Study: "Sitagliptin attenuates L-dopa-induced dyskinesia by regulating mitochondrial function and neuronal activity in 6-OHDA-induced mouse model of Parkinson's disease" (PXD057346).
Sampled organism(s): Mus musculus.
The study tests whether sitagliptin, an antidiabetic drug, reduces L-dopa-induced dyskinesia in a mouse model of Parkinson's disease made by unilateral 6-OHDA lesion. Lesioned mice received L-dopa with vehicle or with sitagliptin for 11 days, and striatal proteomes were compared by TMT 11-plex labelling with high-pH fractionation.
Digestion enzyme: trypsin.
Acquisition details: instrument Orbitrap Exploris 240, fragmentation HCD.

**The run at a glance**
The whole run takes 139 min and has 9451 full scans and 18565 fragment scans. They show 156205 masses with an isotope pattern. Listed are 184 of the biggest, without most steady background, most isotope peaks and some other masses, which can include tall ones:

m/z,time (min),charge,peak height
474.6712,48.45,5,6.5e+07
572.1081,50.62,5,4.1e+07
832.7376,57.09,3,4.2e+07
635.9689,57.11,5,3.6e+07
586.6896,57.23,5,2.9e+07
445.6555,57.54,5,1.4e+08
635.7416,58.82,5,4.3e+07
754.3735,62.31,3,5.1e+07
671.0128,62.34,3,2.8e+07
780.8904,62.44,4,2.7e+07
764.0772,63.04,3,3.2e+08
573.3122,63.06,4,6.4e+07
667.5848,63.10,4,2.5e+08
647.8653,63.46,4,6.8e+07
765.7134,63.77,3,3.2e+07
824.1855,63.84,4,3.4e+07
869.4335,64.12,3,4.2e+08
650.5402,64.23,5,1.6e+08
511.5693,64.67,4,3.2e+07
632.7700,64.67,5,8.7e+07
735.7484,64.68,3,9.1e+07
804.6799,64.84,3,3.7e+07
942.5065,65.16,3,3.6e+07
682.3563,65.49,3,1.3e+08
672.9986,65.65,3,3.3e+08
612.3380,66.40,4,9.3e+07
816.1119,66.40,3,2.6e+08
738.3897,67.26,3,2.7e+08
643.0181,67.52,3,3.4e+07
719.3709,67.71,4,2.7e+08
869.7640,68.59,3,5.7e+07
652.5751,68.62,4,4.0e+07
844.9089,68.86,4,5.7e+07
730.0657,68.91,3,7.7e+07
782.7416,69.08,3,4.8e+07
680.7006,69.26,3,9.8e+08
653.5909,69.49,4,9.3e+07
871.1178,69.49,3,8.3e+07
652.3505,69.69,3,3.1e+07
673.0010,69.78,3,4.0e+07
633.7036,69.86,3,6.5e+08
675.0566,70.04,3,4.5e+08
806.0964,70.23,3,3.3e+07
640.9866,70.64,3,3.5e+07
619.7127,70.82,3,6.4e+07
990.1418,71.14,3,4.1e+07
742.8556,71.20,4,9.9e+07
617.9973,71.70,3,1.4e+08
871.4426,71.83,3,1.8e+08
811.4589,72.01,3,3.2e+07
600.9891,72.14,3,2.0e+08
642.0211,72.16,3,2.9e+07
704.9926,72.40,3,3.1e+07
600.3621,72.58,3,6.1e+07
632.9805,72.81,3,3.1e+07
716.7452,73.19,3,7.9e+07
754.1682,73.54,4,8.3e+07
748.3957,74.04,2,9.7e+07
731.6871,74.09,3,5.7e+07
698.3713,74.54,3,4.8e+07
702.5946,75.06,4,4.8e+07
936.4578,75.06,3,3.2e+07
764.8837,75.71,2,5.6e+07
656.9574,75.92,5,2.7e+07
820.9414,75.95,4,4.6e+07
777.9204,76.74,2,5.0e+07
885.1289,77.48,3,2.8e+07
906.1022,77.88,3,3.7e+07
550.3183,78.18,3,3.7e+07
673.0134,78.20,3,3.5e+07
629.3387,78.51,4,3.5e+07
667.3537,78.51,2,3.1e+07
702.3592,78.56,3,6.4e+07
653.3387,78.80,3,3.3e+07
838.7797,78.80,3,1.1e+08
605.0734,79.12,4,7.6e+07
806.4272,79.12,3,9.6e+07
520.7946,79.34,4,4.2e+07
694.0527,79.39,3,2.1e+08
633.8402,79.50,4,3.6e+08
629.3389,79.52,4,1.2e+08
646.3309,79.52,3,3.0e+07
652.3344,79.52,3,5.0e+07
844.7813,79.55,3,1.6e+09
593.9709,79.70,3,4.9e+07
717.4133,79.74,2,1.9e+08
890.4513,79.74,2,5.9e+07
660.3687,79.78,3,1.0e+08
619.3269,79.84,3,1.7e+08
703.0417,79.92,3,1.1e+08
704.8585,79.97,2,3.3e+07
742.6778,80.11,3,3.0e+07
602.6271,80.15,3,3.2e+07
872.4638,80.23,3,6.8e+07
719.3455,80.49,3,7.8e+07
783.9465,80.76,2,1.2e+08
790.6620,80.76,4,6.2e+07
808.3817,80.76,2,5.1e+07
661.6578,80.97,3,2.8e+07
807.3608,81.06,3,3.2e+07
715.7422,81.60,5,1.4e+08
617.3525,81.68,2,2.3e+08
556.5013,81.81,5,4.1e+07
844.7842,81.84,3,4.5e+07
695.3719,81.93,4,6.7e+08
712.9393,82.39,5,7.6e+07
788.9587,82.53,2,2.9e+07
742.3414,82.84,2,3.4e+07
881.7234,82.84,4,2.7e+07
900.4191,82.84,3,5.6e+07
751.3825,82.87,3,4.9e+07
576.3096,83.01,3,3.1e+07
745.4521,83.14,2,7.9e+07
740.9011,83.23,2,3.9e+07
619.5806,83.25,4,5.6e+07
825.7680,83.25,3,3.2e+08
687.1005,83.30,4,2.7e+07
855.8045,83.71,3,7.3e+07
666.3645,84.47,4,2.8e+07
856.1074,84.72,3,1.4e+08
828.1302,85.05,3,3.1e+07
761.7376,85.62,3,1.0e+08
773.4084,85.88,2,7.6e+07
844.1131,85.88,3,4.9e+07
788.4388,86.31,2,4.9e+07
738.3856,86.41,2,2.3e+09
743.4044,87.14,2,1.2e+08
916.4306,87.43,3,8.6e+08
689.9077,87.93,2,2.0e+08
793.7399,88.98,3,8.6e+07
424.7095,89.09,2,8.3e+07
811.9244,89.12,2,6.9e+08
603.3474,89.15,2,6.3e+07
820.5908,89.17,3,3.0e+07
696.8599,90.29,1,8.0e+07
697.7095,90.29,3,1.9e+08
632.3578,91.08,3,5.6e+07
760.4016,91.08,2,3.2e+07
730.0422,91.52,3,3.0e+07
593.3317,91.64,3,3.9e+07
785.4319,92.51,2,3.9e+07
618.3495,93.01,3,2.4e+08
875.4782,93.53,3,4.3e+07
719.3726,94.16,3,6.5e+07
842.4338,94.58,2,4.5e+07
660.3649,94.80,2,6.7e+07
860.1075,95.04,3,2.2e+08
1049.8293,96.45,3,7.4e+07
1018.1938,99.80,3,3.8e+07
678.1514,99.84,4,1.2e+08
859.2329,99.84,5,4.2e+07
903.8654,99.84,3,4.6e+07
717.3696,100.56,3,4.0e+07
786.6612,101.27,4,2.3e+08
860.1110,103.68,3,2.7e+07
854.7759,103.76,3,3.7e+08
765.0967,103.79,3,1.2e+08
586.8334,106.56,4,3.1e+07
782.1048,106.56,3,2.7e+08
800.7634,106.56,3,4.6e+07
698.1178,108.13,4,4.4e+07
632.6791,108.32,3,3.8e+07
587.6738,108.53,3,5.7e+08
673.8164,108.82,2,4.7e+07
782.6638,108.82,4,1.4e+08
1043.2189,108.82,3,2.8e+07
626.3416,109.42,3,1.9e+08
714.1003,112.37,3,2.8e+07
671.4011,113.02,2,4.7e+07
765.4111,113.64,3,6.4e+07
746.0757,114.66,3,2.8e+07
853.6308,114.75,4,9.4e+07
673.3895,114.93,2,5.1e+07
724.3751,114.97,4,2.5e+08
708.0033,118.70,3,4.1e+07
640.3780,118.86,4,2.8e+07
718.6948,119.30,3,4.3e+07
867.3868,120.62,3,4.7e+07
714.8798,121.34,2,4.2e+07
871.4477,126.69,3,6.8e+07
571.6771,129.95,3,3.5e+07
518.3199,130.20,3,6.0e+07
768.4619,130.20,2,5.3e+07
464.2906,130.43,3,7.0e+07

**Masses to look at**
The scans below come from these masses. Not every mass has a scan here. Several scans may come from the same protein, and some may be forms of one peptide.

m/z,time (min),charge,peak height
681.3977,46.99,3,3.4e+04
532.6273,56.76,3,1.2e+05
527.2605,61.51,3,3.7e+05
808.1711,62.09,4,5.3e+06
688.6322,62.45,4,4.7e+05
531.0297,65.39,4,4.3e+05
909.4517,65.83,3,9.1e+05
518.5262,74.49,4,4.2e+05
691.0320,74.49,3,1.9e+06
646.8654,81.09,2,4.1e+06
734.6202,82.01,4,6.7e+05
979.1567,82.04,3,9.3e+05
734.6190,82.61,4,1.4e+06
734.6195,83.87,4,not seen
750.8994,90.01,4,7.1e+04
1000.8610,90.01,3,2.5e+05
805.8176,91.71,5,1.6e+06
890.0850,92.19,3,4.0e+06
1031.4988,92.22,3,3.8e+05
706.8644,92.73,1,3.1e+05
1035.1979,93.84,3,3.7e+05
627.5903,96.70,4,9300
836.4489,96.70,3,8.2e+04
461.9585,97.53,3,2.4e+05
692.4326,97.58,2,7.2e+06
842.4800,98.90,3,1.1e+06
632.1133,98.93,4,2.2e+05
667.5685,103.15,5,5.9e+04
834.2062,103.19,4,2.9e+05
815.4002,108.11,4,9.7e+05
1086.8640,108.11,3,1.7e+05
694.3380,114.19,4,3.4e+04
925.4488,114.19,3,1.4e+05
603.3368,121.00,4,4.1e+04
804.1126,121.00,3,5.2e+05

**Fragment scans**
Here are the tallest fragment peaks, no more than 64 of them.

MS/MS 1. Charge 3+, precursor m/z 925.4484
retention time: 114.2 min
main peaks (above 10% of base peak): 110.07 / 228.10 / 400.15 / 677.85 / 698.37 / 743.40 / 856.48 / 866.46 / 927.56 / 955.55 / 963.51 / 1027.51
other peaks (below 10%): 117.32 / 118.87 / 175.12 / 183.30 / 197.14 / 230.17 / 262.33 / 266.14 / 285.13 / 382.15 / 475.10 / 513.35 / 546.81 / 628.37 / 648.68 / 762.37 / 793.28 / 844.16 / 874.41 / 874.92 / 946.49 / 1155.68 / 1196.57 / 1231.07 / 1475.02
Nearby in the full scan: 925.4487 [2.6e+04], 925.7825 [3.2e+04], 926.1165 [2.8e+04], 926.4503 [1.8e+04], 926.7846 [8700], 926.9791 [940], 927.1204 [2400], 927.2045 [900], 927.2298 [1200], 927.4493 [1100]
Peak identities:
175.12  y1
762.37  y6
1027.51  y9
513.35  b3
628.37  b4
743.40  b5
856.48  b6
955.55  b7
546.81  b8^2+
677.85  b10^2+
874.41  b13^2+
698.37  y6-CH4SO
866.46  y8-CH4SO
963.51  y9-CH4SO
927.56  a7
266.14  int. PPA
285.13  int. HF
400.15  int. HFD
110.07  immonium H
230.17  cleaved tag
874.92  b13^2+ 13C
Putative peptide: [+229.1629]-LGIDDLVHFDFMDPPAPETLM[+15.9949]R (0.90)
Source protein: ATP-dependent RNA helicase DHX15 (Dhx15, O35286)

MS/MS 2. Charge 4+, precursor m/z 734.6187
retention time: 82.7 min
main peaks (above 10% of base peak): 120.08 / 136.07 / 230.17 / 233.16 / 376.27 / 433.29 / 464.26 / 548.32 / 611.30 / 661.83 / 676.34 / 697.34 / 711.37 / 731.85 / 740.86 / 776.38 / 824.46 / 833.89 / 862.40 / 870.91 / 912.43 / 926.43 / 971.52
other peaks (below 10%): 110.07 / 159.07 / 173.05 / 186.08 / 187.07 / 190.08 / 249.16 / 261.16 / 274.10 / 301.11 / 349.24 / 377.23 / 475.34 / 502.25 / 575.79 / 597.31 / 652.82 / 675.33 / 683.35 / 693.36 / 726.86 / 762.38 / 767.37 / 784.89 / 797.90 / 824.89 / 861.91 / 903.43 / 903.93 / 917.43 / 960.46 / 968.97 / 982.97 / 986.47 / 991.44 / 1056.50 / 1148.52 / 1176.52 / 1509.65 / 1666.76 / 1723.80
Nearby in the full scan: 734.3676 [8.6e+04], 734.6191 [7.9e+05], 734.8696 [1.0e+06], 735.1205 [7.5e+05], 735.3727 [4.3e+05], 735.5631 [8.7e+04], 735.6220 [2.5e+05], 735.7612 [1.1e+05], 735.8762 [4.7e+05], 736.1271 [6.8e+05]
Peak identities:
376.27  y1
433.29  y2
548.32  y3
711.37  y4
824.46  y5
971.52  y6
377.23  b1
464.26  b2
676.34  b4
502.25  b7^2+
575.79  b8^2+
611.30  b9^2+
661.83  b10^2+
697.34  b11^2+
740.86  b12^2+
776.38  b13^2+
833.89  b14^2+
1723.80  b15
862.40  b15^2+
926.43  b16^2+
982.97  b17^2+
1056.50  b18^2+
693.36  y4-H2O
986.47  b7-NH3
652.82  b10-H2O^2+
731.85  b12-H2O^2+
767.37  b13-H2O^2+
824.89  b14-H2O^2+
917.43  b16-H2O^2+
349.24  a1
159.07  int. AS
173.05  int. DG
186.08  int. GQ
187.07  int. AD
233.16  int. IF-CO
261.16  int. IF
274.10  int. SAD
301.11  int. DGQ
120.08  immonium F
136.07  immonium Y
230.17  cleaved tag
Putative peptide: [+229.1629]-FSPDGNRFATASADGQIFIYDGK[+229.1629] (0.99)
Source protein: WD repeat-containing protein 1 (Wdr1, O88342)

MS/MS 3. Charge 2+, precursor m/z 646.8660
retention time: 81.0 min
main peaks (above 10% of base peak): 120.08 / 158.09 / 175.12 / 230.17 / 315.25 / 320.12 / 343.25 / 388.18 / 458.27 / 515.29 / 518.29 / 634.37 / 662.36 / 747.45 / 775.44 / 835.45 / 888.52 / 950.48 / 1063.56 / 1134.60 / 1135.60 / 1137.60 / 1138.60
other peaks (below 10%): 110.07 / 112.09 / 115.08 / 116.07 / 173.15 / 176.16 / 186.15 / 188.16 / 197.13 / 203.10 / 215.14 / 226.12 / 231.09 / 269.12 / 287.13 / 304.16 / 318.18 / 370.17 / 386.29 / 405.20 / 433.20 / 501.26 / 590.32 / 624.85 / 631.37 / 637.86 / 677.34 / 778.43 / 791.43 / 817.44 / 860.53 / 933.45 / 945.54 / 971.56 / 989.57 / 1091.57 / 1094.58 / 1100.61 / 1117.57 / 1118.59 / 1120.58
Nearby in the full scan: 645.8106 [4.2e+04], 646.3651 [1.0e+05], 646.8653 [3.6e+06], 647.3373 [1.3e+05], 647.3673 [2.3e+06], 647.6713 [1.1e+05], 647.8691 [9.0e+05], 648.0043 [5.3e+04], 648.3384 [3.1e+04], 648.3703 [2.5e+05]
Peak identities:
175.12  y1
304.16  y2
405.20  y3
518.29  y4
631.37  y5
778.43  y6
835.45  y7
950.48  y8
343.25  b1
458.27  b2
515.29  b3
662.36  b4
775.44  b5
888.52  b6
989.57  b7
158.09  y1-NH3
287.13  y2-NH3
388.18  y3-NH3
501.26  y4-NH3
817.44  y7-H2O
933.45  y8-NH3
971.56  b7-H2O
1100.61  b8-H2O
315.25  a1
634.37  a4
747.45  a5
860.53  a6
637.86  precursor-H2O^2+
197.13  int. LT-H2O
203.10  int. TE-CO
215.14  int. LT
231.09  int. TE
318.18  int. GFI
320.12  int. DGF
433.20  int. DGFI
112.09  immonium R-NH3
120.08  immonium F
230.17  cleaved tag
Putative peptide: [+229.1629]-LDGFILTER (0.99)
Source protein: Serine/threonine-protein kinase ULK3 (Ulk3, Q3U3Q1)

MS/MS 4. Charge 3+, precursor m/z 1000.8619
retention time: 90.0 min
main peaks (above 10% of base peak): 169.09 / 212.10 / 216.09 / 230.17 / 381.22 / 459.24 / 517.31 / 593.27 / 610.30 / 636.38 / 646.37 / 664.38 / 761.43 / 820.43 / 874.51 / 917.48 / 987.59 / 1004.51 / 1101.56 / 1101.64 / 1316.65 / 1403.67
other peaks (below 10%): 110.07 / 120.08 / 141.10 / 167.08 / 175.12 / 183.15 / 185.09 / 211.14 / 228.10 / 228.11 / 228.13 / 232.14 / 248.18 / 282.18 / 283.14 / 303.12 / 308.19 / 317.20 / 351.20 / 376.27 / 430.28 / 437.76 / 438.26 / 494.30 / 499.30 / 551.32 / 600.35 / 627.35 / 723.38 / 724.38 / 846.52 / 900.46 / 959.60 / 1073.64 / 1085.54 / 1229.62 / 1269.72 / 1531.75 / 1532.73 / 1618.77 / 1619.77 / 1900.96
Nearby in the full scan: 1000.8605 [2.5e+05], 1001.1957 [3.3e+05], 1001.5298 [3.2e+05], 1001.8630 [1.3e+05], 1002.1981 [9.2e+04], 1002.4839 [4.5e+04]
Peak identities:
175.12  y1
232.14  y2
610.30  y6
723.38  y7
820.43  y8
917.48  y9
459.24  y9^2+
1004.51  y10
1101.56  y11
1229.62  y12
1316.65  y13
1403.67  y14
1531.75  y15
1618.77  y16
317.20  b1
430.28  b2
517.31  b3
664.38  b4
761.43  b5
874.51  b6
987.59  b7
1101.64  b8
1269.72  b10
593.27  y6-NH3
900.46  y9-NH3
499.30  b3-H2O
646.37  b4-H2O
636.38  a4
846.52  a6
959.60  a7
1073.64  a8
141.10  int. PA-CO
167.08  int. PS-H2O
169.09  int. PA
183.15  int. PI-CO
185.09  int. PS
211.14  int. PI
212.10  int. NP
216.09  int. SQ
228.13  int. LN
282.18  int. PAL
283.14  int. NPA
303.12  int. SQS
308.19  int. PPL
438.26  int. PILN
110.07  immonium H
120.08  immonium F
230.17  cleaved tag
1619.77  y16 13C
Putative peptide: [+229.1629]-SLSFPILNPALSQSSQPSPPLPGSHGR (0.99)
Source protein: RING finger protein 214 (Rnf214, Q8BFU3)

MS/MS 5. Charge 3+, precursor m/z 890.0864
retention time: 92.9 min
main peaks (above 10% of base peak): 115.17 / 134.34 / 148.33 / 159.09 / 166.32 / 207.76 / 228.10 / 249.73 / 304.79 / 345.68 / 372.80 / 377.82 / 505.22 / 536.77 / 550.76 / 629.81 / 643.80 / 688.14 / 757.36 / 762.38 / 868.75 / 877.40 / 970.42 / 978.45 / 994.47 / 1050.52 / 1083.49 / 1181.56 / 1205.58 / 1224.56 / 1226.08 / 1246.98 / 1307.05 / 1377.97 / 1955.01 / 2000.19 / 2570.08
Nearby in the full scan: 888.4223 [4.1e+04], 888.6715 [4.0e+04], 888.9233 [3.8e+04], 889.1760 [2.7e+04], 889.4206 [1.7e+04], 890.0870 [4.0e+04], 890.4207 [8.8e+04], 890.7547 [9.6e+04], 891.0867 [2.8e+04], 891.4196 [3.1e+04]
Peak identities:
762.38  y7
877.40  y8
978.45  y9
1205.58  y11
505.22  b2
868.75  precursor-CH4SO^3+
159.09  immonium W
Putative peptide: [+229.1629]-C[+57.0215]DM[+15.9949]RENLWLNLTDGSILC[+57.0215]GR (0.90)
Source protein: Ubiquitin carboxyl-terminal hydrolase 5 (Usp5, P56399)

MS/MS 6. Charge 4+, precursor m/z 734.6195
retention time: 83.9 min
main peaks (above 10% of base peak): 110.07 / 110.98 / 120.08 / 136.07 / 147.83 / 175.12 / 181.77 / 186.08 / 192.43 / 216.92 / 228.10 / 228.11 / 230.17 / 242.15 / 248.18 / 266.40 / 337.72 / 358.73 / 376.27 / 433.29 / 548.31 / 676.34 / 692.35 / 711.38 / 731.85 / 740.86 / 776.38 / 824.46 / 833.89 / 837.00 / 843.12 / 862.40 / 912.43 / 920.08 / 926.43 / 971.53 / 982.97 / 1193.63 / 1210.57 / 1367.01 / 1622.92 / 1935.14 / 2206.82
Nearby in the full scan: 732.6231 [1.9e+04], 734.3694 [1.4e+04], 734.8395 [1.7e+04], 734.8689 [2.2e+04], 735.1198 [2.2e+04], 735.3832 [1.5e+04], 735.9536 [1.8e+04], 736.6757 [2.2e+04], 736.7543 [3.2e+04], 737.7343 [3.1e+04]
The same precursor as scan 2. Shared peaks include that scan's b16^2+, b17^2+, y1, y2, y3, y4, y5 and y6.
Peak identities:
376.27  y1
433.29  y2
548.31  y3
711.38  y4
824.46  y5
971.53  y6
676.34  b4
740.86  b12^2+
776.38  b13^2+
833.89  b14^2+
862.40  b15^2+
926.43  b16^2+
982.97  b17^2+
731.85  b12-H2O^2+
186.08  int. GQ
242.15  int. QI
120.08  immonium F
136.07  immonium Y
230.17  cleaved tag
Putative peptide: [+229.1629]-FSPDGNRFATASADGQIFIYDGK[+229.1629] (0.99)
Source protein: WD repeat-containing protein 1 (Wdr1, O88342)

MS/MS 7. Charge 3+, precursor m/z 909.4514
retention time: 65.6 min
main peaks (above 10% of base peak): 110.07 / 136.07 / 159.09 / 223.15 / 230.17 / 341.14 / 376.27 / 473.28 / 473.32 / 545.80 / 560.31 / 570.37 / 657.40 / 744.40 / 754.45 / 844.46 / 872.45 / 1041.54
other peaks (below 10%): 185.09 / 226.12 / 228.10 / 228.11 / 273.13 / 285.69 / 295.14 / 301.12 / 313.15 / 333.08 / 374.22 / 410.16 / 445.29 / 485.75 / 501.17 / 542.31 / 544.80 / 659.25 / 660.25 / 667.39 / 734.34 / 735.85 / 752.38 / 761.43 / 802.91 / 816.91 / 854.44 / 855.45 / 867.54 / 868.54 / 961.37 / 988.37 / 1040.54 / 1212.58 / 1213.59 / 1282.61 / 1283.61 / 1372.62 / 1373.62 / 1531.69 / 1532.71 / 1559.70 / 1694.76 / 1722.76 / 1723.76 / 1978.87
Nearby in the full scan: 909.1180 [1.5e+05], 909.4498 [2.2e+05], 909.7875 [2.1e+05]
Peak identities:
376.27  y1
473.32  y2
570.37  y3
285.69  y3^2+
657.40  y4
754.45  y5
867.54  y6
374.22  b2
473.28  b3
560.31  b4
744.40  b6
872.45  b7
1040.54  b9
1212.58  b11
1372.62  b12
542.31  b4-H2O
854.44  b7-H2O
445.29  a3
844.46  a7
185.09  int. SP
226.12  int. QP
273.13  int. YH-CO
295.14  int. PSQ-H2O
301.12  int. YH
313.15  int. PSQ
333.08  int. GDC[+57.0215]
341.14  int. PAGD
501.17  int. PAGDC[+57.0215]
110.07  immonium H
136.07  immonium Y
159.09  immonium W
230.17  cleaved tag
855.45  b7-H2O 13C
868.54  y6 13C
1041.54  b9 13C
1213.59  b11 13C
1373.62  b12 13C
Putative peptide: [+229.1629]-GSVSPSQPAGDC[+57.0215]WYHIPSPPK[+229.1629] with an M+1 precursor (0.90)
Source protein: Tectonin beta-propeller repeat-containing protein 1 (Tecpr1, Q80VP0)

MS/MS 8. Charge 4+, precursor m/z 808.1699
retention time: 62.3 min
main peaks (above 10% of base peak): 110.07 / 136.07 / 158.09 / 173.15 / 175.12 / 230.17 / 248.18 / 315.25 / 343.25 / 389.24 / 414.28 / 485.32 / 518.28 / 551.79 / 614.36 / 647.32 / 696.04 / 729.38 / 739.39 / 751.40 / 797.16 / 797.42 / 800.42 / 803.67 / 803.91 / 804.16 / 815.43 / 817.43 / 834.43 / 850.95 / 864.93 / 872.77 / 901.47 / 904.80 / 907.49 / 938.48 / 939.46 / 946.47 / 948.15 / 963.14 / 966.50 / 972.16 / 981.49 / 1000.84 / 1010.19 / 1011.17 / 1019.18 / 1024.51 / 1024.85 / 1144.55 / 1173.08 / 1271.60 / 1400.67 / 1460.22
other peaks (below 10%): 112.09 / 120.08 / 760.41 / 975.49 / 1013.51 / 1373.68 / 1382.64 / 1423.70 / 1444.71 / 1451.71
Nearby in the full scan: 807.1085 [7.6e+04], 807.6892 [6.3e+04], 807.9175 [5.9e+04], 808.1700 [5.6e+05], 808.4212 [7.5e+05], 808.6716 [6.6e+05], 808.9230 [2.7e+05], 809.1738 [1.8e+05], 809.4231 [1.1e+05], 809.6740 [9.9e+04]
Peak identities:
175.12  y1
389.24  y3
518.28  y4
647.32  y5
760.41  y6
817.43  y7
946.47  y8
551.79  y9^2+
864.93  y15^2+
696.04  y16^3+
834.43  y20^3+
872.77  y21^3+
939.46  y23^3+
963.14  y24^3+
343.25  b1
414.28  b2
485.32  b3
614.36  b4
729.38  b5
800.42  b6
901.47  b7
1144.55  b9
751.40  b10^2+
815.43  b11^2+
850.95  b12^2+
907.49  b13^2+
904.80  b21^3+
981.49  b23^3+
1019.18  b24^3+
158.09  y1-NH3
1271.60  y11-NH3
315.25  a1
803.67  precursor-H2O^4+
803.91  precursor-NH3^4+
112.09  immonium R-NH3
230.17  cleaved tag
804.16  precursor-NH3^4+ 13C
Putative peptide: [+229.1629]-LAAEDATNEK[+229.1629]QALQGEREGLEETLR (0.99)
Source protein: Neurofilament light polypeptide (Nefl, P08551)

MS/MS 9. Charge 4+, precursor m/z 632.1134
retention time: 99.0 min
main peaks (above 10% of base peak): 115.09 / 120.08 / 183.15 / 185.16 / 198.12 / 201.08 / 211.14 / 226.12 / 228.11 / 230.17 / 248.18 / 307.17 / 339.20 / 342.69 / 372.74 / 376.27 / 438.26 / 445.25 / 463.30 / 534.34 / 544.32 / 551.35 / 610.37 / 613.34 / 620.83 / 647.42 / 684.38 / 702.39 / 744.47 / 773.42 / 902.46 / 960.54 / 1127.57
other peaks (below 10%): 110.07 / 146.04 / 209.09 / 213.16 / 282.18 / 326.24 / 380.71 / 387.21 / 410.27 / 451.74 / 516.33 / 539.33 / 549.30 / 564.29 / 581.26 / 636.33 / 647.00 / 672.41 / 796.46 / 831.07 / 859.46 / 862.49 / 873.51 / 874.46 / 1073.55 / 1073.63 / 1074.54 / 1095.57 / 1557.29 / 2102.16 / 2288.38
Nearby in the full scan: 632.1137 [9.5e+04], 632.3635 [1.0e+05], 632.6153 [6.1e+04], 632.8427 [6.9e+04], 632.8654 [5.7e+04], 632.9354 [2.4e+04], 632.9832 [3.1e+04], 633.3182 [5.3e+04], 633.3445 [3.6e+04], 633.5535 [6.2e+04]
Peak identities:
376.27  y1
463.30  y2
534.34  y3
647.42  y4
744.47  y5
372.74  y5^2+
873.51  y6
960.54  y7
1073.63  y8
445.25  b3
544.32  b4
702.39  b6
773.42  b7
902.46  b8
1127.57  b10
516.33  y3-H2O
613.34  b5-H2O
684.38  b6-H2O
874.46  a8
183.15  int. PL-CO
185.16  int. LV-CO
198.12  int. PQ-CO
201.08  int. AE
211.14  int. PL
213.16  int. LV
226.12  int. PQ
282.18  int. PLA
326.24  int. LVL
339.20  int. PQL
438.26  int. PQLV
551.35  int. PQLVL
230.17  cleaved tag
Putative peptide: [+229.1629]-SGAVSAAEPQLVLLSEPLASK[+229.1629] (0.99)
Source protein: Protein ELFN1 (Elfn1, Q8C8T7)

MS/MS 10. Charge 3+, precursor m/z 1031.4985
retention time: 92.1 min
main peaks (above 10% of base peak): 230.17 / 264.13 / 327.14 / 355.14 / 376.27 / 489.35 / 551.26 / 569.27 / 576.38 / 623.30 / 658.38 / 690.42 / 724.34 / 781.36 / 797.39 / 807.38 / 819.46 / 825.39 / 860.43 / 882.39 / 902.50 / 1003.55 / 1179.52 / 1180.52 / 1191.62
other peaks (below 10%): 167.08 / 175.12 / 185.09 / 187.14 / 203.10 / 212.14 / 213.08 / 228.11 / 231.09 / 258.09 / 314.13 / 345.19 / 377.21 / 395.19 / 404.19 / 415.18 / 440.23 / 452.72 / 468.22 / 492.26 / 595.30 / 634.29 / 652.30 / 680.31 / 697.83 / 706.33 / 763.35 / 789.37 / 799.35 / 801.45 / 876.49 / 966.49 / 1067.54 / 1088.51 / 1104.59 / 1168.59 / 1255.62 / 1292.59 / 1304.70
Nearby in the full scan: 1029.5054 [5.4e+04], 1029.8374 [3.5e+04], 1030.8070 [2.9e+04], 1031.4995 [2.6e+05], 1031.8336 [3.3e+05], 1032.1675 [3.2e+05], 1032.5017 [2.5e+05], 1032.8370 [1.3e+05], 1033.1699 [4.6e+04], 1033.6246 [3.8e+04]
Peak identities:
376.27  y1
489.35  y2
576.38  y3
690.42  y4
819.46  y5
966.49  y6
1067.54  y7
1168.59  y8
1255.62  y9
345.19  b1
492.26  b2
623.30  b3
724.34  b4
825.39  b5
1179.52  b8
1292.59  b9
801.45  y5-H2O
902.50  y6-CH4SO
1003.55  y7-CH4SO
1104.59  y8-CH4SO
1191.62  y9-CH4SO
1304.70  y10-CH4SO
706.33  b4-H2O
807.38  b5-H2O
595.30  a3
797.39  a5
185.09  int. TT-H2O
203.10  int. TT
213.08  int. TE-H2O
231.09  int. TE
258.09  int. PC[+57.0215]
355.14  int. PPC[+57.0215]
468.22  int. PPC[+57.0215]I
569.27  int. PPC[+57.0215]IT
230.17  cleaved tag
1180.52  b8 13C
Putative peptide: [+229.1629]-DFMTTPPC[+57.0215]ITTETISTTM[+15.9949]ENSLK[+229.1629] (0.99)
Source protein: Erythrocyte membrane protein band 4.1 like 1 (Epb41l1, E9PV14)

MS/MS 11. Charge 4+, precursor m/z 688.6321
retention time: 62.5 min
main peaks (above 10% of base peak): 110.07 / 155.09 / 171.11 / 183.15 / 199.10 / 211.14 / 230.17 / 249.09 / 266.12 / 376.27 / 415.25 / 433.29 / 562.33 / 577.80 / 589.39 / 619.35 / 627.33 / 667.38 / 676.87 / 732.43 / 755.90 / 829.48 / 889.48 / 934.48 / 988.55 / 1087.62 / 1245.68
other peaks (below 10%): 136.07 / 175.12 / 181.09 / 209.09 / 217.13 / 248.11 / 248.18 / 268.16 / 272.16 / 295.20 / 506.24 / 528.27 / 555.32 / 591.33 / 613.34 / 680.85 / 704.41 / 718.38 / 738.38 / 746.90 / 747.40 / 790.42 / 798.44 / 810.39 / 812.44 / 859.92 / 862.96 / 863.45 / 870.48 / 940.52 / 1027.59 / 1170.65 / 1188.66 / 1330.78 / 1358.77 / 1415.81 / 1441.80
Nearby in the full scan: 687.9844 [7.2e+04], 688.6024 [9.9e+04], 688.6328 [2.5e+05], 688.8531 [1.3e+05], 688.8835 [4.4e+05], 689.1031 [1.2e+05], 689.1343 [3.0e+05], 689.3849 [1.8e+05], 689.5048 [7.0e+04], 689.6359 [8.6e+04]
Peak identities:
376.27  y1
433.29  y2
562.33  y3
619.35  y4
732.43  y5
829.48  y6
415.25  y6^2+
1027.59  y8
266.12  b2
528.27  b7^2+
577.80  b8^2+
627.33  b9^2+
676.87  b10^2+
755.90  b12^2+
812.44  b13^2+
862.96  b14^2+
248.11  b2-H2O
249.09  b2-NH3
718.38  b11-H2O^2+
746.90  b12-H2O^2+
747.40  b12-NH3^2+
171.11  int. GI
181.09  int. TP-H2O
183.15  int. PL-CO
199.10  int. TP
211.14  int. PL
268.16  int. PLG
272.16  int. TGI
790.42  int. PDGK[+229.1629]Y
889.48  int. PDGK[+229.1629]YV
110.07  immonium H
136.07  immonium Y
230.17  cleaved tag
Putative peptide: HQPDGK[+229.1629]YVVVTGITPTPLGEGK[+229.1629] (0.99)
Source protein: C-1-tetrahydrofolate synthase, cytoplasmic (Mthfd1, Q922D8)

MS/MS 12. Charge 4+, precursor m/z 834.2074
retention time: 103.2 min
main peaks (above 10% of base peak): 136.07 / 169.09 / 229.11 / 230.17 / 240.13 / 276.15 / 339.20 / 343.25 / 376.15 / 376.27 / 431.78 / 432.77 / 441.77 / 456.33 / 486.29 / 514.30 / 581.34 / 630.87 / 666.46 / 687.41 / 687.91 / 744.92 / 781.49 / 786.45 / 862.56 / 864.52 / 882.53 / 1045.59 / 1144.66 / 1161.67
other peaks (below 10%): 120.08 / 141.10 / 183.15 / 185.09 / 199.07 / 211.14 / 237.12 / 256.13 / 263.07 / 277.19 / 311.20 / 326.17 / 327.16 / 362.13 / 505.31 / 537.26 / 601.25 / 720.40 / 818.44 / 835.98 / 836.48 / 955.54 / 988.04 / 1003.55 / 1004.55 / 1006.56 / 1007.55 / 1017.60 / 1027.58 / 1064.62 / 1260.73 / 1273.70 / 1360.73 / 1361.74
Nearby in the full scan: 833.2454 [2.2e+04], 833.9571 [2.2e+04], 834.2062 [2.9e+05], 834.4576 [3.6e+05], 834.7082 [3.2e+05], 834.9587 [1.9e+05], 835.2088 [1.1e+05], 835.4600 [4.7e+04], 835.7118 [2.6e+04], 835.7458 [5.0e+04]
Peak identities:
376.27  y1
505.31  y2
862.56  y3
431.78  y3^2+
1064.62  y5
1161.67  y6
581.34  y6^2+
1260.73  y7
630.87  y7^2+
687.41  y8^2+
744.92  y9^2+
818.44  y10^2+
343.25  b1
456.33  b2
666.46  b4
781.49  b5
882.53  b6
1045.59  b7
1144.66  b8
1273.70  b9
1360.73  b10
786.45  y10-CH4SO^2+
864.52  b6-H2O
1027.58  b7-H2O
1017.60  a7
141.10  int. PA-CO
169.09  int. PA
183.15  int. LP-CO
185.09  int. SP
211.14  int. LP
229.11  int. LD
240.13  int. PAA
256.13  int. SPA
263.07  int. M[+15.9949]D
326.17  int. PLD
327.16  int. SPAA
339.20  int. PAAV
362.13  int. VM[+15.9949]D
376.15  int. M[+15.9949]DL
601.25  int. PAAVM[+15.9949]D
136.07  immonium Y
230.17  cleaved tag
687.91  y8^2+ 13C
1361.74  b10 13C
Putative peptide: [+229.1629]-LLPLDTYVESPAAVM[+15.9949]DLVPSDK[+229.1629]EK[+229.1629] (0.99)
Source protein: Fucose mutarotase (Fuom, Q8R2K1)

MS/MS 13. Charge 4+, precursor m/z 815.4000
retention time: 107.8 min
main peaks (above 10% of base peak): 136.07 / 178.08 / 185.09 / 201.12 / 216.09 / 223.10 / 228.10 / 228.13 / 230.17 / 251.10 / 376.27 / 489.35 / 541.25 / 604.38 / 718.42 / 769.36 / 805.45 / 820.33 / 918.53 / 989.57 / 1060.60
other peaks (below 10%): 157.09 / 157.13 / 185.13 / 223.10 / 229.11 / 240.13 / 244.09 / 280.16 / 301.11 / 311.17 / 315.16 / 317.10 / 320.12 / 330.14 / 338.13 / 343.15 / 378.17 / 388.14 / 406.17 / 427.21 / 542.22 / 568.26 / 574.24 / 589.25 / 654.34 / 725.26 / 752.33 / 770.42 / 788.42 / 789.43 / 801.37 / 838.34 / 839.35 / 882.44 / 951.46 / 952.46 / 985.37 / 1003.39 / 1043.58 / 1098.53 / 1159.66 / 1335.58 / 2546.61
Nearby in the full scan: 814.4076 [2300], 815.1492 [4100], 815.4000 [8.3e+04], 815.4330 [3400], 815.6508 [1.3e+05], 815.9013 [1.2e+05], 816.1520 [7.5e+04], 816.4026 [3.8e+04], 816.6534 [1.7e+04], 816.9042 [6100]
Peak identities:
376.27  y1
489.35  y2
604.38  y3
718.42  y4
805.45  y5
918.53  y6
989.57  y7
1060.60  y8
1159.66  y9
251.10  b2
338.13  b3
1003.39  b10
788.42  y5-NH3
1043.58  y8-NH3
320.12  b3-H2O
725.26  b8-H2O
838.34  b9-H2O
985.37  b10-H2O
223.10  a2
157.09  int. PS-CO
157.13  int. AI-CO
185.09  int. PS
185.13  int. AI
201.12  int. SL
216.09  int. SQ
228.13  int. NL
229.11  int. LD
244.09  int. EN
315.16  int. SQV
317.10  int. SND
343.15  int. NLD
427.21  int. PSLE
541.25  int. PSLEN
654.34  int. PSLENL
136.07  immonium Y
230.17  cleaved tag
789.43  y5-NH3 13C
Putative peptide: SYSSSSGSLM[+15.9949]PSLENLDLSQVAAISNDLK[+229.1629] (0.90)
Source protein: Neurofilament light polypeptide (Nefl, P08551)

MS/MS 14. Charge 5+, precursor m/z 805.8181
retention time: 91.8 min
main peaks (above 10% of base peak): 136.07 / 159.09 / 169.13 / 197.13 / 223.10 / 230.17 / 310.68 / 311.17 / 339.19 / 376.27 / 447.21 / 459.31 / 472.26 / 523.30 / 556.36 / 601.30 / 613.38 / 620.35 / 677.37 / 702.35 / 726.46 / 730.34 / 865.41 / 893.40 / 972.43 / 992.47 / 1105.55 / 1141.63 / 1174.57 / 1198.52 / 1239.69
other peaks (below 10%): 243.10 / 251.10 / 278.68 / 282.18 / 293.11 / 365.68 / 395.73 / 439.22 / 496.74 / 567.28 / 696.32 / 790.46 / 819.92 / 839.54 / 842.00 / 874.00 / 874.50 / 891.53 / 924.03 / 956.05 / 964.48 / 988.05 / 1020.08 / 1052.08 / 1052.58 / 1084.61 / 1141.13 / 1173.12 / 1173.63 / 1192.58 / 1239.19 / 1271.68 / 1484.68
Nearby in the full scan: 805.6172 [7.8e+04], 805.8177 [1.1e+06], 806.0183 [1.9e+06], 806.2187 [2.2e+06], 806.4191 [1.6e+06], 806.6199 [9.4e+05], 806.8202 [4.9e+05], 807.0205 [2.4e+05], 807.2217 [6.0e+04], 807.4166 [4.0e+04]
Peak identities:
376.27  y1
523.30  y2
620.35  y3
310.68  y3^2+
677.37  y4
339.19  y4^2+
790.46  y5
395.73  y5^2+
874.00  y13^2+
988.05  y15^2+
1052.08  y16^2+
1173.12  y18^2+
472.26  b3
601.30  b4
730.34  b5
893.40  b6
992.47  b7
1105.55  b8
1192.58  b9
1484.68  b11
459.31  y2-CH4SO
556.36  y3-CH4SO
278.68  y3-CH4SO^2+
613.38  y4-CH4SO
726.46  y5-CH4SO
839.54  y6-CH4SO
842.00  y13-CH4SO^2+
956.05  y15-CH4SO^2+
1020.08  y16-CH4SO^2+
1141.13  y18-CH4SO^2+
1174.57  b9-H2O
702.35  a5
865.41  a6
964.48  a7
169.13  int. PV-CO
197.13  int. PV
223.10  int. SY-CO
243.10  int. NQ
251.10  int. SY
293.11  int. EY
311.17  int. PVN
439.22  int. PVNQ
567.28  int. PVNQQ
696.32  int. PVNQQE
136.07  immonium Y
230.17  cleaved tag
874.50  y13^2+ 13C
1052.58  y16^2+ 13C
1141.63  y18-CH4SO^2+ 13C
1173.63  y18^2+ 13C
Putative peptide: [+229.1629]-GGQEEYVLSYEPVNQQEVNYTRPVIILGPM[+15.9949]K[+229.1629] (0.99)
Source protein: a variant or close relative of Disks large homolog 1 (Dlg1, Q811D0)

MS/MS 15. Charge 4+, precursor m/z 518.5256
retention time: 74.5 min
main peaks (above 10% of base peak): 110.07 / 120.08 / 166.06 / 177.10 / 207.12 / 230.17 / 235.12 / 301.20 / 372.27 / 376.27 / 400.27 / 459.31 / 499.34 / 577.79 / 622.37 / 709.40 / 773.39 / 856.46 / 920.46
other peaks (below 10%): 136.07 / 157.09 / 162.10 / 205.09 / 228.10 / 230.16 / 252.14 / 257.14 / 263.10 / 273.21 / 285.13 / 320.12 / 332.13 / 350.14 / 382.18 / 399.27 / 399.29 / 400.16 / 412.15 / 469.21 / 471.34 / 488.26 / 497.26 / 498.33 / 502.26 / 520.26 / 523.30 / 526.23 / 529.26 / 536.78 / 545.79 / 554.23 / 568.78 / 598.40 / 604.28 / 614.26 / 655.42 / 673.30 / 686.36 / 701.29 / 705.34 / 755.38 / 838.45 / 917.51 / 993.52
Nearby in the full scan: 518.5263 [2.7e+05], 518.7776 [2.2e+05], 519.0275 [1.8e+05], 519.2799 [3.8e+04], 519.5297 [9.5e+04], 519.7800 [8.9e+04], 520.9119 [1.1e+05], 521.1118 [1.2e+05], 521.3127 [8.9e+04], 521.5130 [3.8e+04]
Peak identities:
376.27  y1
523.30  y2
686.36  y3
773.39  y4
920.46  y5
529.26  y6^2+
577.79  y7^2+
301.20  b1
400.27  b2
499.34  b3
598.40  b4
655.42  b5
917.51  b7
459.31  y2-CH4SO
622.37  y3-CH4SO
709.40  y4-CH4SO
755.38  y4-H2O
856.46  y5-CH4SO
993.52  y6-CH4SO
497.26  y6-CH4SO^2+
520.26  y6-H2O^2+
545.79  y7-CH4SO^2+
568.78  y7-H2O^2+
273.21  a1
372.27  a2
471.34  a3
157.09  int. VG
177.10  int. GF-CO
205.09  int. GF
207.12  int. PH-CO
235.12  int. PH
257.14  int. HF-CO
263.10  int. FD
285.13  int. HF
320.12  int. GFD
350.14  int. DPH
382.18  int. PHF
469.21  int. PHFS
110.07  immonium H
120.08  immonium F
136.07  immonium Y
230.17  cleaved tag
Putative peptide: [+229.1629]-AVVVGFDPHFSYM[+15.9949]K[+229.1629] (0.99)
Source protein: Glycerol-3-phosphate phosphatase (Pgp, Q8CHP8)

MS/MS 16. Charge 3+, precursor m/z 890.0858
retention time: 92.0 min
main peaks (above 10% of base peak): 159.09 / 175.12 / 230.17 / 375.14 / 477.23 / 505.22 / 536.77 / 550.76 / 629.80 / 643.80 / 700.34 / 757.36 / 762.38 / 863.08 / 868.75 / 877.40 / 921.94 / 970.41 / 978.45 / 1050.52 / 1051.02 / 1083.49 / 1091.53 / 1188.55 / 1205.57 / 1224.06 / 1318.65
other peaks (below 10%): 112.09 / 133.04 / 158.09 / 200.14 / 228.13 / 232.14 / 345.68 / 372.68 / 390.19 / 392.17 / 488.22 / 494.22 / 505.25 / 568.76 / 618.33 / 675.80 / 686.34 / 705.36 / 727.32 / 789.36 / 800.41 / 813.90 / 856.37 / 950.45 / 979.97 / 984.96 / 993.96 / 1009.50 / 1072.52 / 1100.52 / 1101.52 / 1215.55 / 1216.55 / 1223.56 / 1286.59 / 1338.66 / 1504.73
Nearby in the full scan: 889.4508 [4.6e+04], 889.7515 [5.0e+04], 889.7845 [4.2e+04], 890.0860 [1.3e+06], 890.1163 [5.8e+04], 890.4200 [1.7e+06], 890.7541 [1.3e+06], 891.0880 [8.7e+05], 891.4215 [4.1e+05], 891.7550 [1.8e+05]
The same precursor as scan 5. The peaks in common include that scan's b2, y7, y8, y9 and y11.
Peak identities:
175.12  y1
232.14  y2
392.17  y3
505.25  y4
618.33  y5
705.36  y6
762.38  y7
877.40  y8
978.45  y9
1091.53  y10
1205.57  y11
1318.65  y12
1504.73  y13
390.19  b1
505.22  b2
675.80  b8^2+
789.36  b10^2+
158.09  y1-NH3
375.14  y3-NH3
488.22  y4-NH3
1188.55  y11-NH3
800.41  y14-H2O^2+
921.94  y16-H2O^2+
1100.52  b7-CH4SO
1286.59  b8-CH4SO
477.23  a2
868.75  precursor-CH4SO^3+
200.14  int. NL-CO
228.13  int. NL
112.09  immonium R-NH3
133.04  immonium C(cam)
159.09  immonium W
230.17  cleaved tag
1101.52  b7-CH4SO 13C
Putative peptide: [+229.1629]-C[+57.0215]DM[+15.9949]RENLWLNLTDGSILC[+57.0215]GR (0.99)
Source protein: Ubiquitin carboxyl-terminal hydrolase 5 (Usp5, P56399)

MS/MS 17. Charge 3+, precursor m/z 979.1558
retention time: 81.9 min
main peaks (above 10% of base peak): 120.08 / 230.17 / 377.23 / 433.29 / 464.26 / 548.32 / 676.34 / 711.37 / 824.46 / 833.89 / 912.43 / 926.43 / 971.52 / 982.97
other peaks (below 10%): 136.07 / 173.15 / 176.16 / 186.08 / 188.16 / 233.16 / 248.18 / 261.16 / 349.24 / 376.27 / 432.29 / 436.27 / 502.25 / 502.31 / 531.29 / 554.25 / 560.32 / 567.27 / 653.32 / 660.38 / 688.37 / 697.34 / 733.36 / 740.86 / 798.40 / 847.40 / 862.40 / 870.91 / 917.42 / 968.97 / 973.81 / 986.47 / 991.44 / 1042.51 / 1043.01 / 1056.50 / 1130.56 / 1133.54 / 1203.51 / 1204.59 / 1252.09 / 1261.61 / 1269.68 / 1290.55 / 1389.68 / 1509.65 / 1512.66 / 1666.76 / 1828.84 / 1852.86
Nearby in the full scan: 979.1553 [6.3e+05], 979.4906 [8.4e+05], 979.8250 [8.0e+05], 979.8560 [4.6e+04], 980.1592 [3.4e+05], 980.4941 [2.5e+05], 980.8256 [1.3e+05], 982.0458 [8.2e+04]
The same neutral mass as scan 2, in a different charge state. Recurring here: that scan's b17^2+, b18^2+, y1, y2, y3, y4, y5 and y6.
Peak identities:
376.27  y1
433.29  y2
548.32  y3
711.37  y4
824.46  y5
971.52  y6
1269.68  y9
1130.56  y19^2+
377.23  b1
464.26  b2
676.34  b4
733.36  b5
847.40  b6
502.25  b7^2+
697.34  b11^2+
740.86  b12^2+
1666.76  b14
833.89  b14^2+
862.40  b15^2+
926.43  b16^2+
982.97  b17^2+
1056.50  b18^2+
1252.09  b21^2+
531.29  y3-NH3
798.40  y13-H2O^2+
986.47  b7-NH3
1133.54  b8-NH3
567.27  b8-NH3^2+
653.32  b10-NH3^2+
917.42  b16-H2O^2+
349.24  a1
436.27  a2
186.08  int. GQ
233.16  int. IF-CO
261.16  int. IF
120.08  immonium F
136.07  immonium Y
230.17  cleaved tag
Putative peptide: [+229.1629]-FSPDGNRFATASADGQIFIYDGK[+229.1629] (0.99)
Source protein: WD repeat-containing protein 1 (Wdr1, O88342)

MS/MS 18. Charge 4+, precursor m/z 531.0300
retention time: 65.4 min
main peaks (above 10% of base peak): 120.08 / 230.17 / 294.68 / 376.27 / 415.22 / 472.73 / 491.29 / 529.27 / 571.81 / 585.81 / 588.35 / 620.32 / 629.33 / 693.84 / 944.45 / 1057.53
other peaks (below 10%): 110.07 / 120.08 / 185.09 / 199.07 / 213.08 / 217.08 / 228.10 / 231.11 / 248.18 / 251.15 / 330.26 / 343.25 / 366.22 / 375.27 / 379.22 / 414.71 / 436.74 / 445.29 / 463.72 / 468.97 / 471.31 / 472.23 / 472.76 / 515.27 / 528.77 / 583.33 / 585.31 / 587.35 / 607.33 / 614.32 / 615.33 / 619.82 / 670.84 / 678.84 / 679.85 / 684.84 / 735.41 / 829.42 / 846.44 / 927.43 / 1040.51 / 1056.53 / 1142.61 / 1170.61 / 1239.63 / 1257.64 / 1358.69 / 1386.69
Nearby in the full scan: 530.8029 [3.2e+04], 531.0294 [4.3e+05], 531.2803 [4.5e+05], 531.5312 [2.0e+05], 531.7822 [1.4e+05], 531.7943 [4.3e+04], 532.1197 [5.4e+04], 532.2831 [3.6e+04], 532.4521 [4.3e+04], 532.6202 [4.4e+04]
Peak identities:
376.27  y1
491.29  y2
588.35  y3
294.68  y3^2+
735.41  y4
251.15  b2^2+
829.42  b5
415.22  b5^2+
944.45  b6
472.73  b6^2+
1057.53  b7
529.27  b7^2+
1170.61  b8
585.81  b8^2+
1257.64  b9
629.33  b9^2+
1386.69  b10
693.84  b10^2+
846.44  y5-H2O
583.33  b3-NH3
927.43  b6-NH3
463.72  b6-H2O^2+
1040.51  b7-NH3
1239.63  b9-H2O
620.32  b9-H2O^2+
684.84  b10-H2O^2+
1142.61  a8
1358.69  a10
185.09  int. PD-CO
199.07  int. SE-H2O
213.08  int. PD
217.08  int. SE
120.08  immonium F
230.17  cleaved tag
Putative peptide: [+229.1629]-DRVNDDLISEFPDK[+229.1629] (0.99)
Source protein: Disks large homolog 1 (Dlg1, Q811D0)

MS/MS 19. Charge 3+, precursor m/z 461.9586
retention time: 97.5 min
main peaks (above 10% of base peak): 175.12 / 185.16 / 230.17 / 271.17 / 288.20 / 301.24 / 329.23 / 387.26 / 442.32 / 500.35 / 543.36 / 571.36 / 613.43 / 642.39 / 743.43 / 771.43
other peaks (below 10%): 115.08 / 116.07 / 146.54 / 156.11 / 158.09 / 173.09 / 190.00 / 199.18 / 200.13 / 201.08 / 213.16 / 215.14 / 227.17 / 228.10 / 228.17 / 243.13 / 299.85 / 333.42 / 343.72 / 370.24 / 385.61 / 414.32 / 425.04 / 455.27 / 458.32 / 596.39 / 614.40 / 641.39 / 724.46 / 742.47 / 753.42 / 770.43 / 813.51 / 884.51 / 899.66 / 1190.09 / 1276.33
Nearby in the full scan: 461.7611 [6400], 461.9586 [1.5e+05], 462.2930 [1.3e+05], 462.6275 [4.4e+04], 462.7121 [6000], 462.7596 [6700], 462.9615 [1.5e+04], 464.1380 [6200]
Peak identities:
175.12  y1
288.20  y2
387.26  y3
500.35  y4
613.43  y5
742.47  y6
813.51  y7
329.23  b1
442.32  b2
571.36  b3
642.39  b4
771.43  b5
884.51  b6
158.09  y1-NH3
271.17  y2-NH3
370.24  y3-NH3
724.46  y6-H2O
753.42  b5-H2O
301.24  a1
414.32  a2
543.36  a3
614.40  a4
743.43  a5
173.09  int. EA-CO
185.16  int. LV-CO
199.18  int. LL-CO
201.08  int. EA
213.16  int. LV
215.14  int. LE-CO
227.17  int. LL
243.13  int. LE
230.17  cleaved tag
Putative peptide: [+229.1629]-VLEAELLVLR (0.99)
Source protein: Neurofilament light polypeptide (Nefl, P08551)

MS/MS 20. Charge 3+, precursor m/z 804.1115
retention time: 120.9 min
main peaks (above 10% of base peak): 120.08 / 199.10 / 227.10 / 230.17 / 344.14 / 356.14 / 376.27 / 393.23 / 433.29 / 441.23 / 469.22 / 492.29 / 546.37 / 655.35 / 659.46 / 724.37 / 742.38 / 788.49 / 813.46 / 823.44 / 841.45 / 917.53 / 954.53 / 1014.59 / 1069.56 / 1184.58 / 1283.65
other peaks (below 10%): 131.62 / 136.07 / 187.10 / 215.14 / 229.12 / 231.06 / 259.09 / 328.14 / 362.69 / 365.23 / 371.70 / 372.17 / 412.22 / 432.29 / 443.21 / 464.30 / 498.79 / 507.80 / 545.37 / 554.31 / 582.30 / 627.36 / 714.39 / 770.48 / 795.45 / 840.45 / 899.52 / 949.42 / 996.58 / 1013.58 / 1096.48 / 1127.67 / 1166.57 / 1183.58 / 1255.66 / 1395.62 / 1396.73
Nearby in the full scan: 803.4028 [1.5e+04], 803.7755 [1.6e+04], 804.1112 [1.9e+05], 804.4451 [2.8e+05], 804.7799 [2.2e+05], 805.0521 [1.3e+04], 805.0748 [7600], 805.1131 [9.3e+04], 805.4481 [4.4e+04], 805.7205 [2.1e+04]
Peak identities:
376.27  y1
433.29  y2
546.37  y3
659.46  y4
788.49  y5
917.53  y6
1014.59  y7
507.80  y7^2+
1127.67  y8
393.23  b1
492.29  b2
655.35  b3
742.38  b4
841.45  b5
954.53  b6
1069.56  b7
1184.58  b8
1283.65  b9
1396.73  b10
770.48  y5-H2O
899.52  y6-H2O
996.58  y7-H2O
498.79  y7-H2O^2+
724.37  b4-H2O
823.44  b5-H2O
1166.57  b8-H2O
365.23  a1
464.30  a2
627.36  a3
714.39  a4
813.46  a5
1255.66  a9
187.10  int. SV
199.10  int. PE-CO
227.10  int. PE
229.12  int. LD
231.06  int. DD
259.09  int. EE
344.14  int. LDD
356.14  int. PEE
372.17  int. EEI
443.21  int. VLDD
469.22  int. IPEE
582.30  int. PEEIL
136.07  immonium Y
230.17  cleaved tag
Putative peptide: [+229.1629]-YVYSVLDDVIPEEILGK[+229.1629] (0.99)
Source protein: Dual specificity mitogen-activated protein kinase kinase 4 (Map2k4, P47809)

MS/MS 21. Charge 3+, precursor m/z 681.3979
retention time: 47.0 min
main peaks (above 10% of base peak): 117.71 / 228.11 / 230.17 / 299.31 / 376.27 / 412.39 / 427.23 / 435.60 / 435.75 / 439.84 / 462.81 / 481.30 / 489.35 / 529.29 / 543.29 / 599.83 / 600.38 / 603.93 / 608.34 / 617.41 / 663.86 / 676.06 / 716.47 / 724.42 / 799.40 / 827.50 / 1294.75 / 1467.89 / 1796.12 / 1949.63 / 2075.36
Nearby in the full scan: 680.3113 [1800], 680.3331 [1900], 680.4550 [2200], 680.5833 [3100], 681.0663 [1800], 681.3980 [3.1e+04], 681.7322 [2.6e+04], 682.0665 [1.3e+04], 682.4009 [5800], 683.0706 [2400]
Peak identities:
376.27  y1
489.35  y2
617.41  y3
716.47  y4
435.75  b5^2+
543.29  b7^2+
599.83  b8^2+
663.86  b9^2+
600.38  y3-NH3
827.50  y5-NH3
724.42  b4-NH3
427.23  b5-NH3^2+
230.17  cleaved tag
Putative peptide: [+229.1629]-QRQVESQLQVQLK[+229.1629] (0.99)
Source protein: RING finger protein 214 (Rnf214, Q8BFU3)

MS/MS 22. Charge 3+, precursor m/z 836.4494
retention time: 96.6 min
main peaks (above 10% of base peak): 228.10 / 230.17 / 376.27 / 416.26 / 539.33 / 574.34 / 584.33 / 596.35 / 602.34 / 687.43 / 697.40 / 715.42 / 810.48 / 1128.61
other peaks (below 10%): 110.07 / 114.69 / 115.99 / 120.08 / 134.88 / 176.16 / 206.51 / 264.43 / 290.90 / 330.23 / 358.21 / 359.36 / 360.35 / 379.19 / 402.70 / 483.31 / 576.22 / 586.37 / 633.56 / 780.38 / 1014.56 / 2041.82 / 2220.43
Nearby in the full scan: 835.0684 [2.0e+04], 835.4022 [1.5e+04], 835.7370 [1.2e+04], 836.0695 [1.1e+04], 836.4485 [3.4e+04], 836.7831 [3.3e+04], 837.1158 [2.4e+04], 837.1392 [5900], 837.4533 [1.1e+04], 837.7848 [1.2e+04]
Peak identities:
376.27  y1
539.33  y2
596.35  y3
697.40  y4
810.48  y5
1014.56  y7
1128.61  y8
416.26  b2
602.34  b3
715.42  b4
584.33  b3-H2O
574.34  a3
687.43  a4
379.19  int. PPPS
120.08  immonium F
230.17  cleaved tag
Putative peptide: [+229.1629]-VSWLPPPSGTQNGFITGYK[+229.1629] (0.99)
Source protein: Netrin receptor DCC (Dcc, P70211)

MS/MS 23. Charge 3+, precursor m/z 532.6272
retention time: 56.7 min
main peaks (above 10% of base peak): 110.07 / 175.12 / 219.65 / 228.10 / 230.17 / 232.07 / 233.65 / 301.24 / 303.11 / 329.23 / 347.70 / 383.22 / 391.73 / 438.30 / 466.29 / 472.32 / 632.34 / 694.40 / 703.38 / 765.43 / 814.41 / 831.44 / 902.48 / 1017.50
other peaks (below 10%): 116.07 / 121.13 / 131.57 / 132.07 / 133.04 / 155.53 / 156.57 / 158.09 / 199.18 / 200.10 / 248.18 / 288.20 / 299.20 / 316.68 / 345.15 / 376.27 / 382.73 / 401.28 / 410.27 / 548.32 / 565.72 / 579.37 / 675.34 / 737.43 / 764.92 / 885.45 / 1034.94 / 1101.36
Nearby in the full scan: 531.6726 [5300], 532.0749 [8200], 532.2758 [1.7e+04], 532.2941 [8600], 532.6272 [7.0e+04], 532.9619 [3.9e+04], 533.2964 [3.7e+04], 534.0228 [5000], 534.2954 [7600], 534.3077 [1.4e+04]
Peak identities:
175.12  y1
288.20  y2
401.28  y3
472.32  y4
632.34  y5
316.68  y5^2+
703.38  y6
831.44  y7
902.48  y8
1017.50  y9
329.23  b1
466.29  b2
233.65  b2^2+
579.37  b3
694.40  b4
347.70  b4^2+
765.43  b5
383.22  b5^2+
158.09  y1-NH3
814.41  y7-NH3
885.45  y8-NH3
301.24  a1
438.30  a2
737.43  a5
200.10  int. AQ
232.07  int. AC[+57.0215]
303.11  int. AC[+57.0215]A
345.15  int. C[+57.0215]AL
110.07  immonium H
133.04  immonium C(cam)
230.17  cleaved tag
Putative peptide: [+229.1629]-VHLDAQAC[+57.0215]ALLR (0.99)
Source protein: Erythrocyte membrane protein band 4.1 like 1 (Epb41l1, E9PV14)

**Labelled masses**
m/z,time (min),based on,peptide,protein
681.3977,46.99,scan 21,[+229.1629]-QRQVESQLQVQLK[+229.1629],Rnf214
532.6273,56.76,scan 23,[+229.1629]-VHLDAQAC[+57.0215]ALLR,Epb41l1
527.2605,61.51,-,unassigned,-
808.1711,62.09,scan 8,[+229.1629]-LAAEDATNEK[+229.1629]QALQGEREGLEETLR,Nefl
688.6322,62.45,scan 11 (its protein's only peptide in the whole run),HQPDGK[+229.1629]YVVVTGITPTPLGEGK[+229.1629],Mthfd1 (rests on one peptide)
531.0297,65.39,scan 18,[+229.1629]-DRVNDDLISEFPDK[+229.1629],Dlg1
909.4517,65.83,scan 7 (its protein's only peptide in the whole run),[+229.1629]-GSVSPSQPAGDC[+57.0215]WYHIPSPPK[+229.1629] with an M+1 precursor,Tecpr1 (rests on one peptide)
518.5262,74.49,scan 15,[+229.1629]-AVVVGFDPHFSYM[+15.9949]K[+229.1629],Pgp
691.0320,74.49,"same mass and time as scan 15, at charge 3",[+229.1629]-AVVVGFDPHFSYM[+15.9949]K[+229.1629],Pgp
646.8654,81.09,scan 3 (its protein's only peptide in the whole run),[+229.1629]-LDGFILTER,Ulk3 (rests on one peptide)
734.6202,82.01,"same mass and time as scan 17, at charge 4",[+229.1629]-FSPDGNRFATASADGQIFIYDGK[+229.1629],Wdr1
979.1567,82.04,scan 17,[+229.1629]-FSPDGNRFATASADGQIFIYDGK[+229.1629],Wdr1
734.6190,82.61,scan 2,[+229.1629]-FSPDGNRFATASADGQIFIYDGK[+229.1629],Wdr1
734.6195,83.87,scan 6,[+229.1629]-FSPDGNRFATASADGQIFIYDGK[+229.1629],Wdr1
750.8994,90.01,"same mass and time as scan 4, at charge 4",[+229.1629]-SLSFPILNPALSQSSQPSPPLPGSHGR,Rnf214
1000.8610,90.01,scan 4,[+229.1629]-SLSFPILNPALSQSSQPSPPLPGSHGR,Rnf214
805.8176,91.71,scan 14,[+229.1629]-GGQEEYVLSYEPVNQQEVNYTRPVIILGPM[+15.9949]K[+229.1629],a variant or close relative of Dlg1
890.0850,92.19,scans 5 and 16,[+229.1629]-C[+57.0215]DM[+15.9949]RENLWLNLTDGSILC[+57.0215]GR,Usp5
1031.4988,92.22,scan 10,[+229.1629]-DFMTTPPC[+57.0215]ITTETISTTM[+15.9949]ENSLK[+229.1629],Epb41l1
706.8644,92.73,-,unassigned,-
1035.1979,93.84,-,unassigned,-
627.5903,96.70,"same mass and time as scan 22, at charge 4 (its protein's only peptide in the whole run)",[+229.1629]-VSWLPPPSGTQNGFITGYK[+229.1629],Dcc (rests on one peptide)
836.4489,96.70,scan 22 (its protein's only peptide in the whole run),[+229.1629]-VSWLPPPSGTQNGFITGYK[+229.1629],Dcc (rests on one peptide)
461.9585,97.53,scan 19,[+229.1629]-VLEAELLVLR,Nefl
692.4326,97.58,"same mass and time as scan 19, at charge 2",[+229.1629]-VLEAELLVLR,Nefl
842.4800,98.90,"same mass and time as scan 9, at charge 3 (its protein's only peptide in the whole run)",[+229.1629]-SGAVSAAEPQLVLLSEPLASK[+229.1629],Elfn1 (rests on one peptide)
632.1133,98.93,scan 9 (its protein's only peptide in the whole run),[+229.1629]-SGAVSAAEPQLVLLSEPLASK[+229.1629],Elfn1 (rests on one peptide)
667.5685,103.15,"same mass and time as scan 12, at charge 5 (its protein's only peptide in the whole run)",[+229.1629]-LLPLDTYVESPAAVM[+15.9949]DLVPSDK[+229.1629]EK[+229.1629],Fuom (rests on one peptide)
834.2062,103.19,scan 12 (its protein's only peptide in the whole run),[+229.1629]-LLPLDTYVESPAAVM[+15.9949]DLVPSDK[+229.1629]EK[+229.1629],Fuom (rests on one peptide)
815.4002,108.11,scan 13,SYSSSSGSLM[+15.9949]PSLENLDLSQVAAISNDLK[+229.1629],Nefl
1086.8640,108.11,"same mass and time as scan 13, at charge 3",SYSSSSGSLM[+15.9949]PSLENLDLSQVAAISNDLK[+229.1629],Nefl
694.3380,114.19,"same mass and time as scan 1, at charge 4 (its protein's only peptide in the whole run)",[+229.1629]-LGIDDLVHFDFMDPPAPETLM[+15.9949]R,Dhx15 (rests on one peptide)
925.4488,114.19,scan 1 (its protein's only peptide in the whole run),[+229.1629]-LGIDDLVHFDFMDPPAPETLM[+15.9949]R,Dhx15 (rests on one peptide)
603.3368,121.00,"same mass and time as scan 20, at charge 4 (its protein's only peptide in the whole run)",[+229.1629]-YVYSVLDDVIPEEILGK[+229.1629],Map2k4 (rests on one peptide)
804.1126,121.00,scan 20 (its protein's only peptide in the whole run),[+229.1629]-YVYSVLDDVIPEEILGK[+229.1629],Map2k4 (rests on one peptide)

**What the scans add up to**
- Scans 4 and 21: 2 peptides of RING finger protein 214 (Rnf214, Q8BFU3). These scans cover residues 247-259 and 483-509 of its 668 residues.
- Scans 8, 13 and 19: 3 peptides of Neurofilament light polypeptide (Nefl, P08551). These scans cover residues 56-84, 117-126 and 148-172 of its 543 residues.
- Scans 10 and 23: 2 peptides of Erythrocyte membrane protein band 4.1 like 1 (Epb41l1, E9PV14). These scans cover residues 920-931 and 1414-1436 of its 1556 residues.
- Scans 14 and 18: 2 peptides of Disks large homolog 1 (Dlg1, Q811D0) or of its close relatives.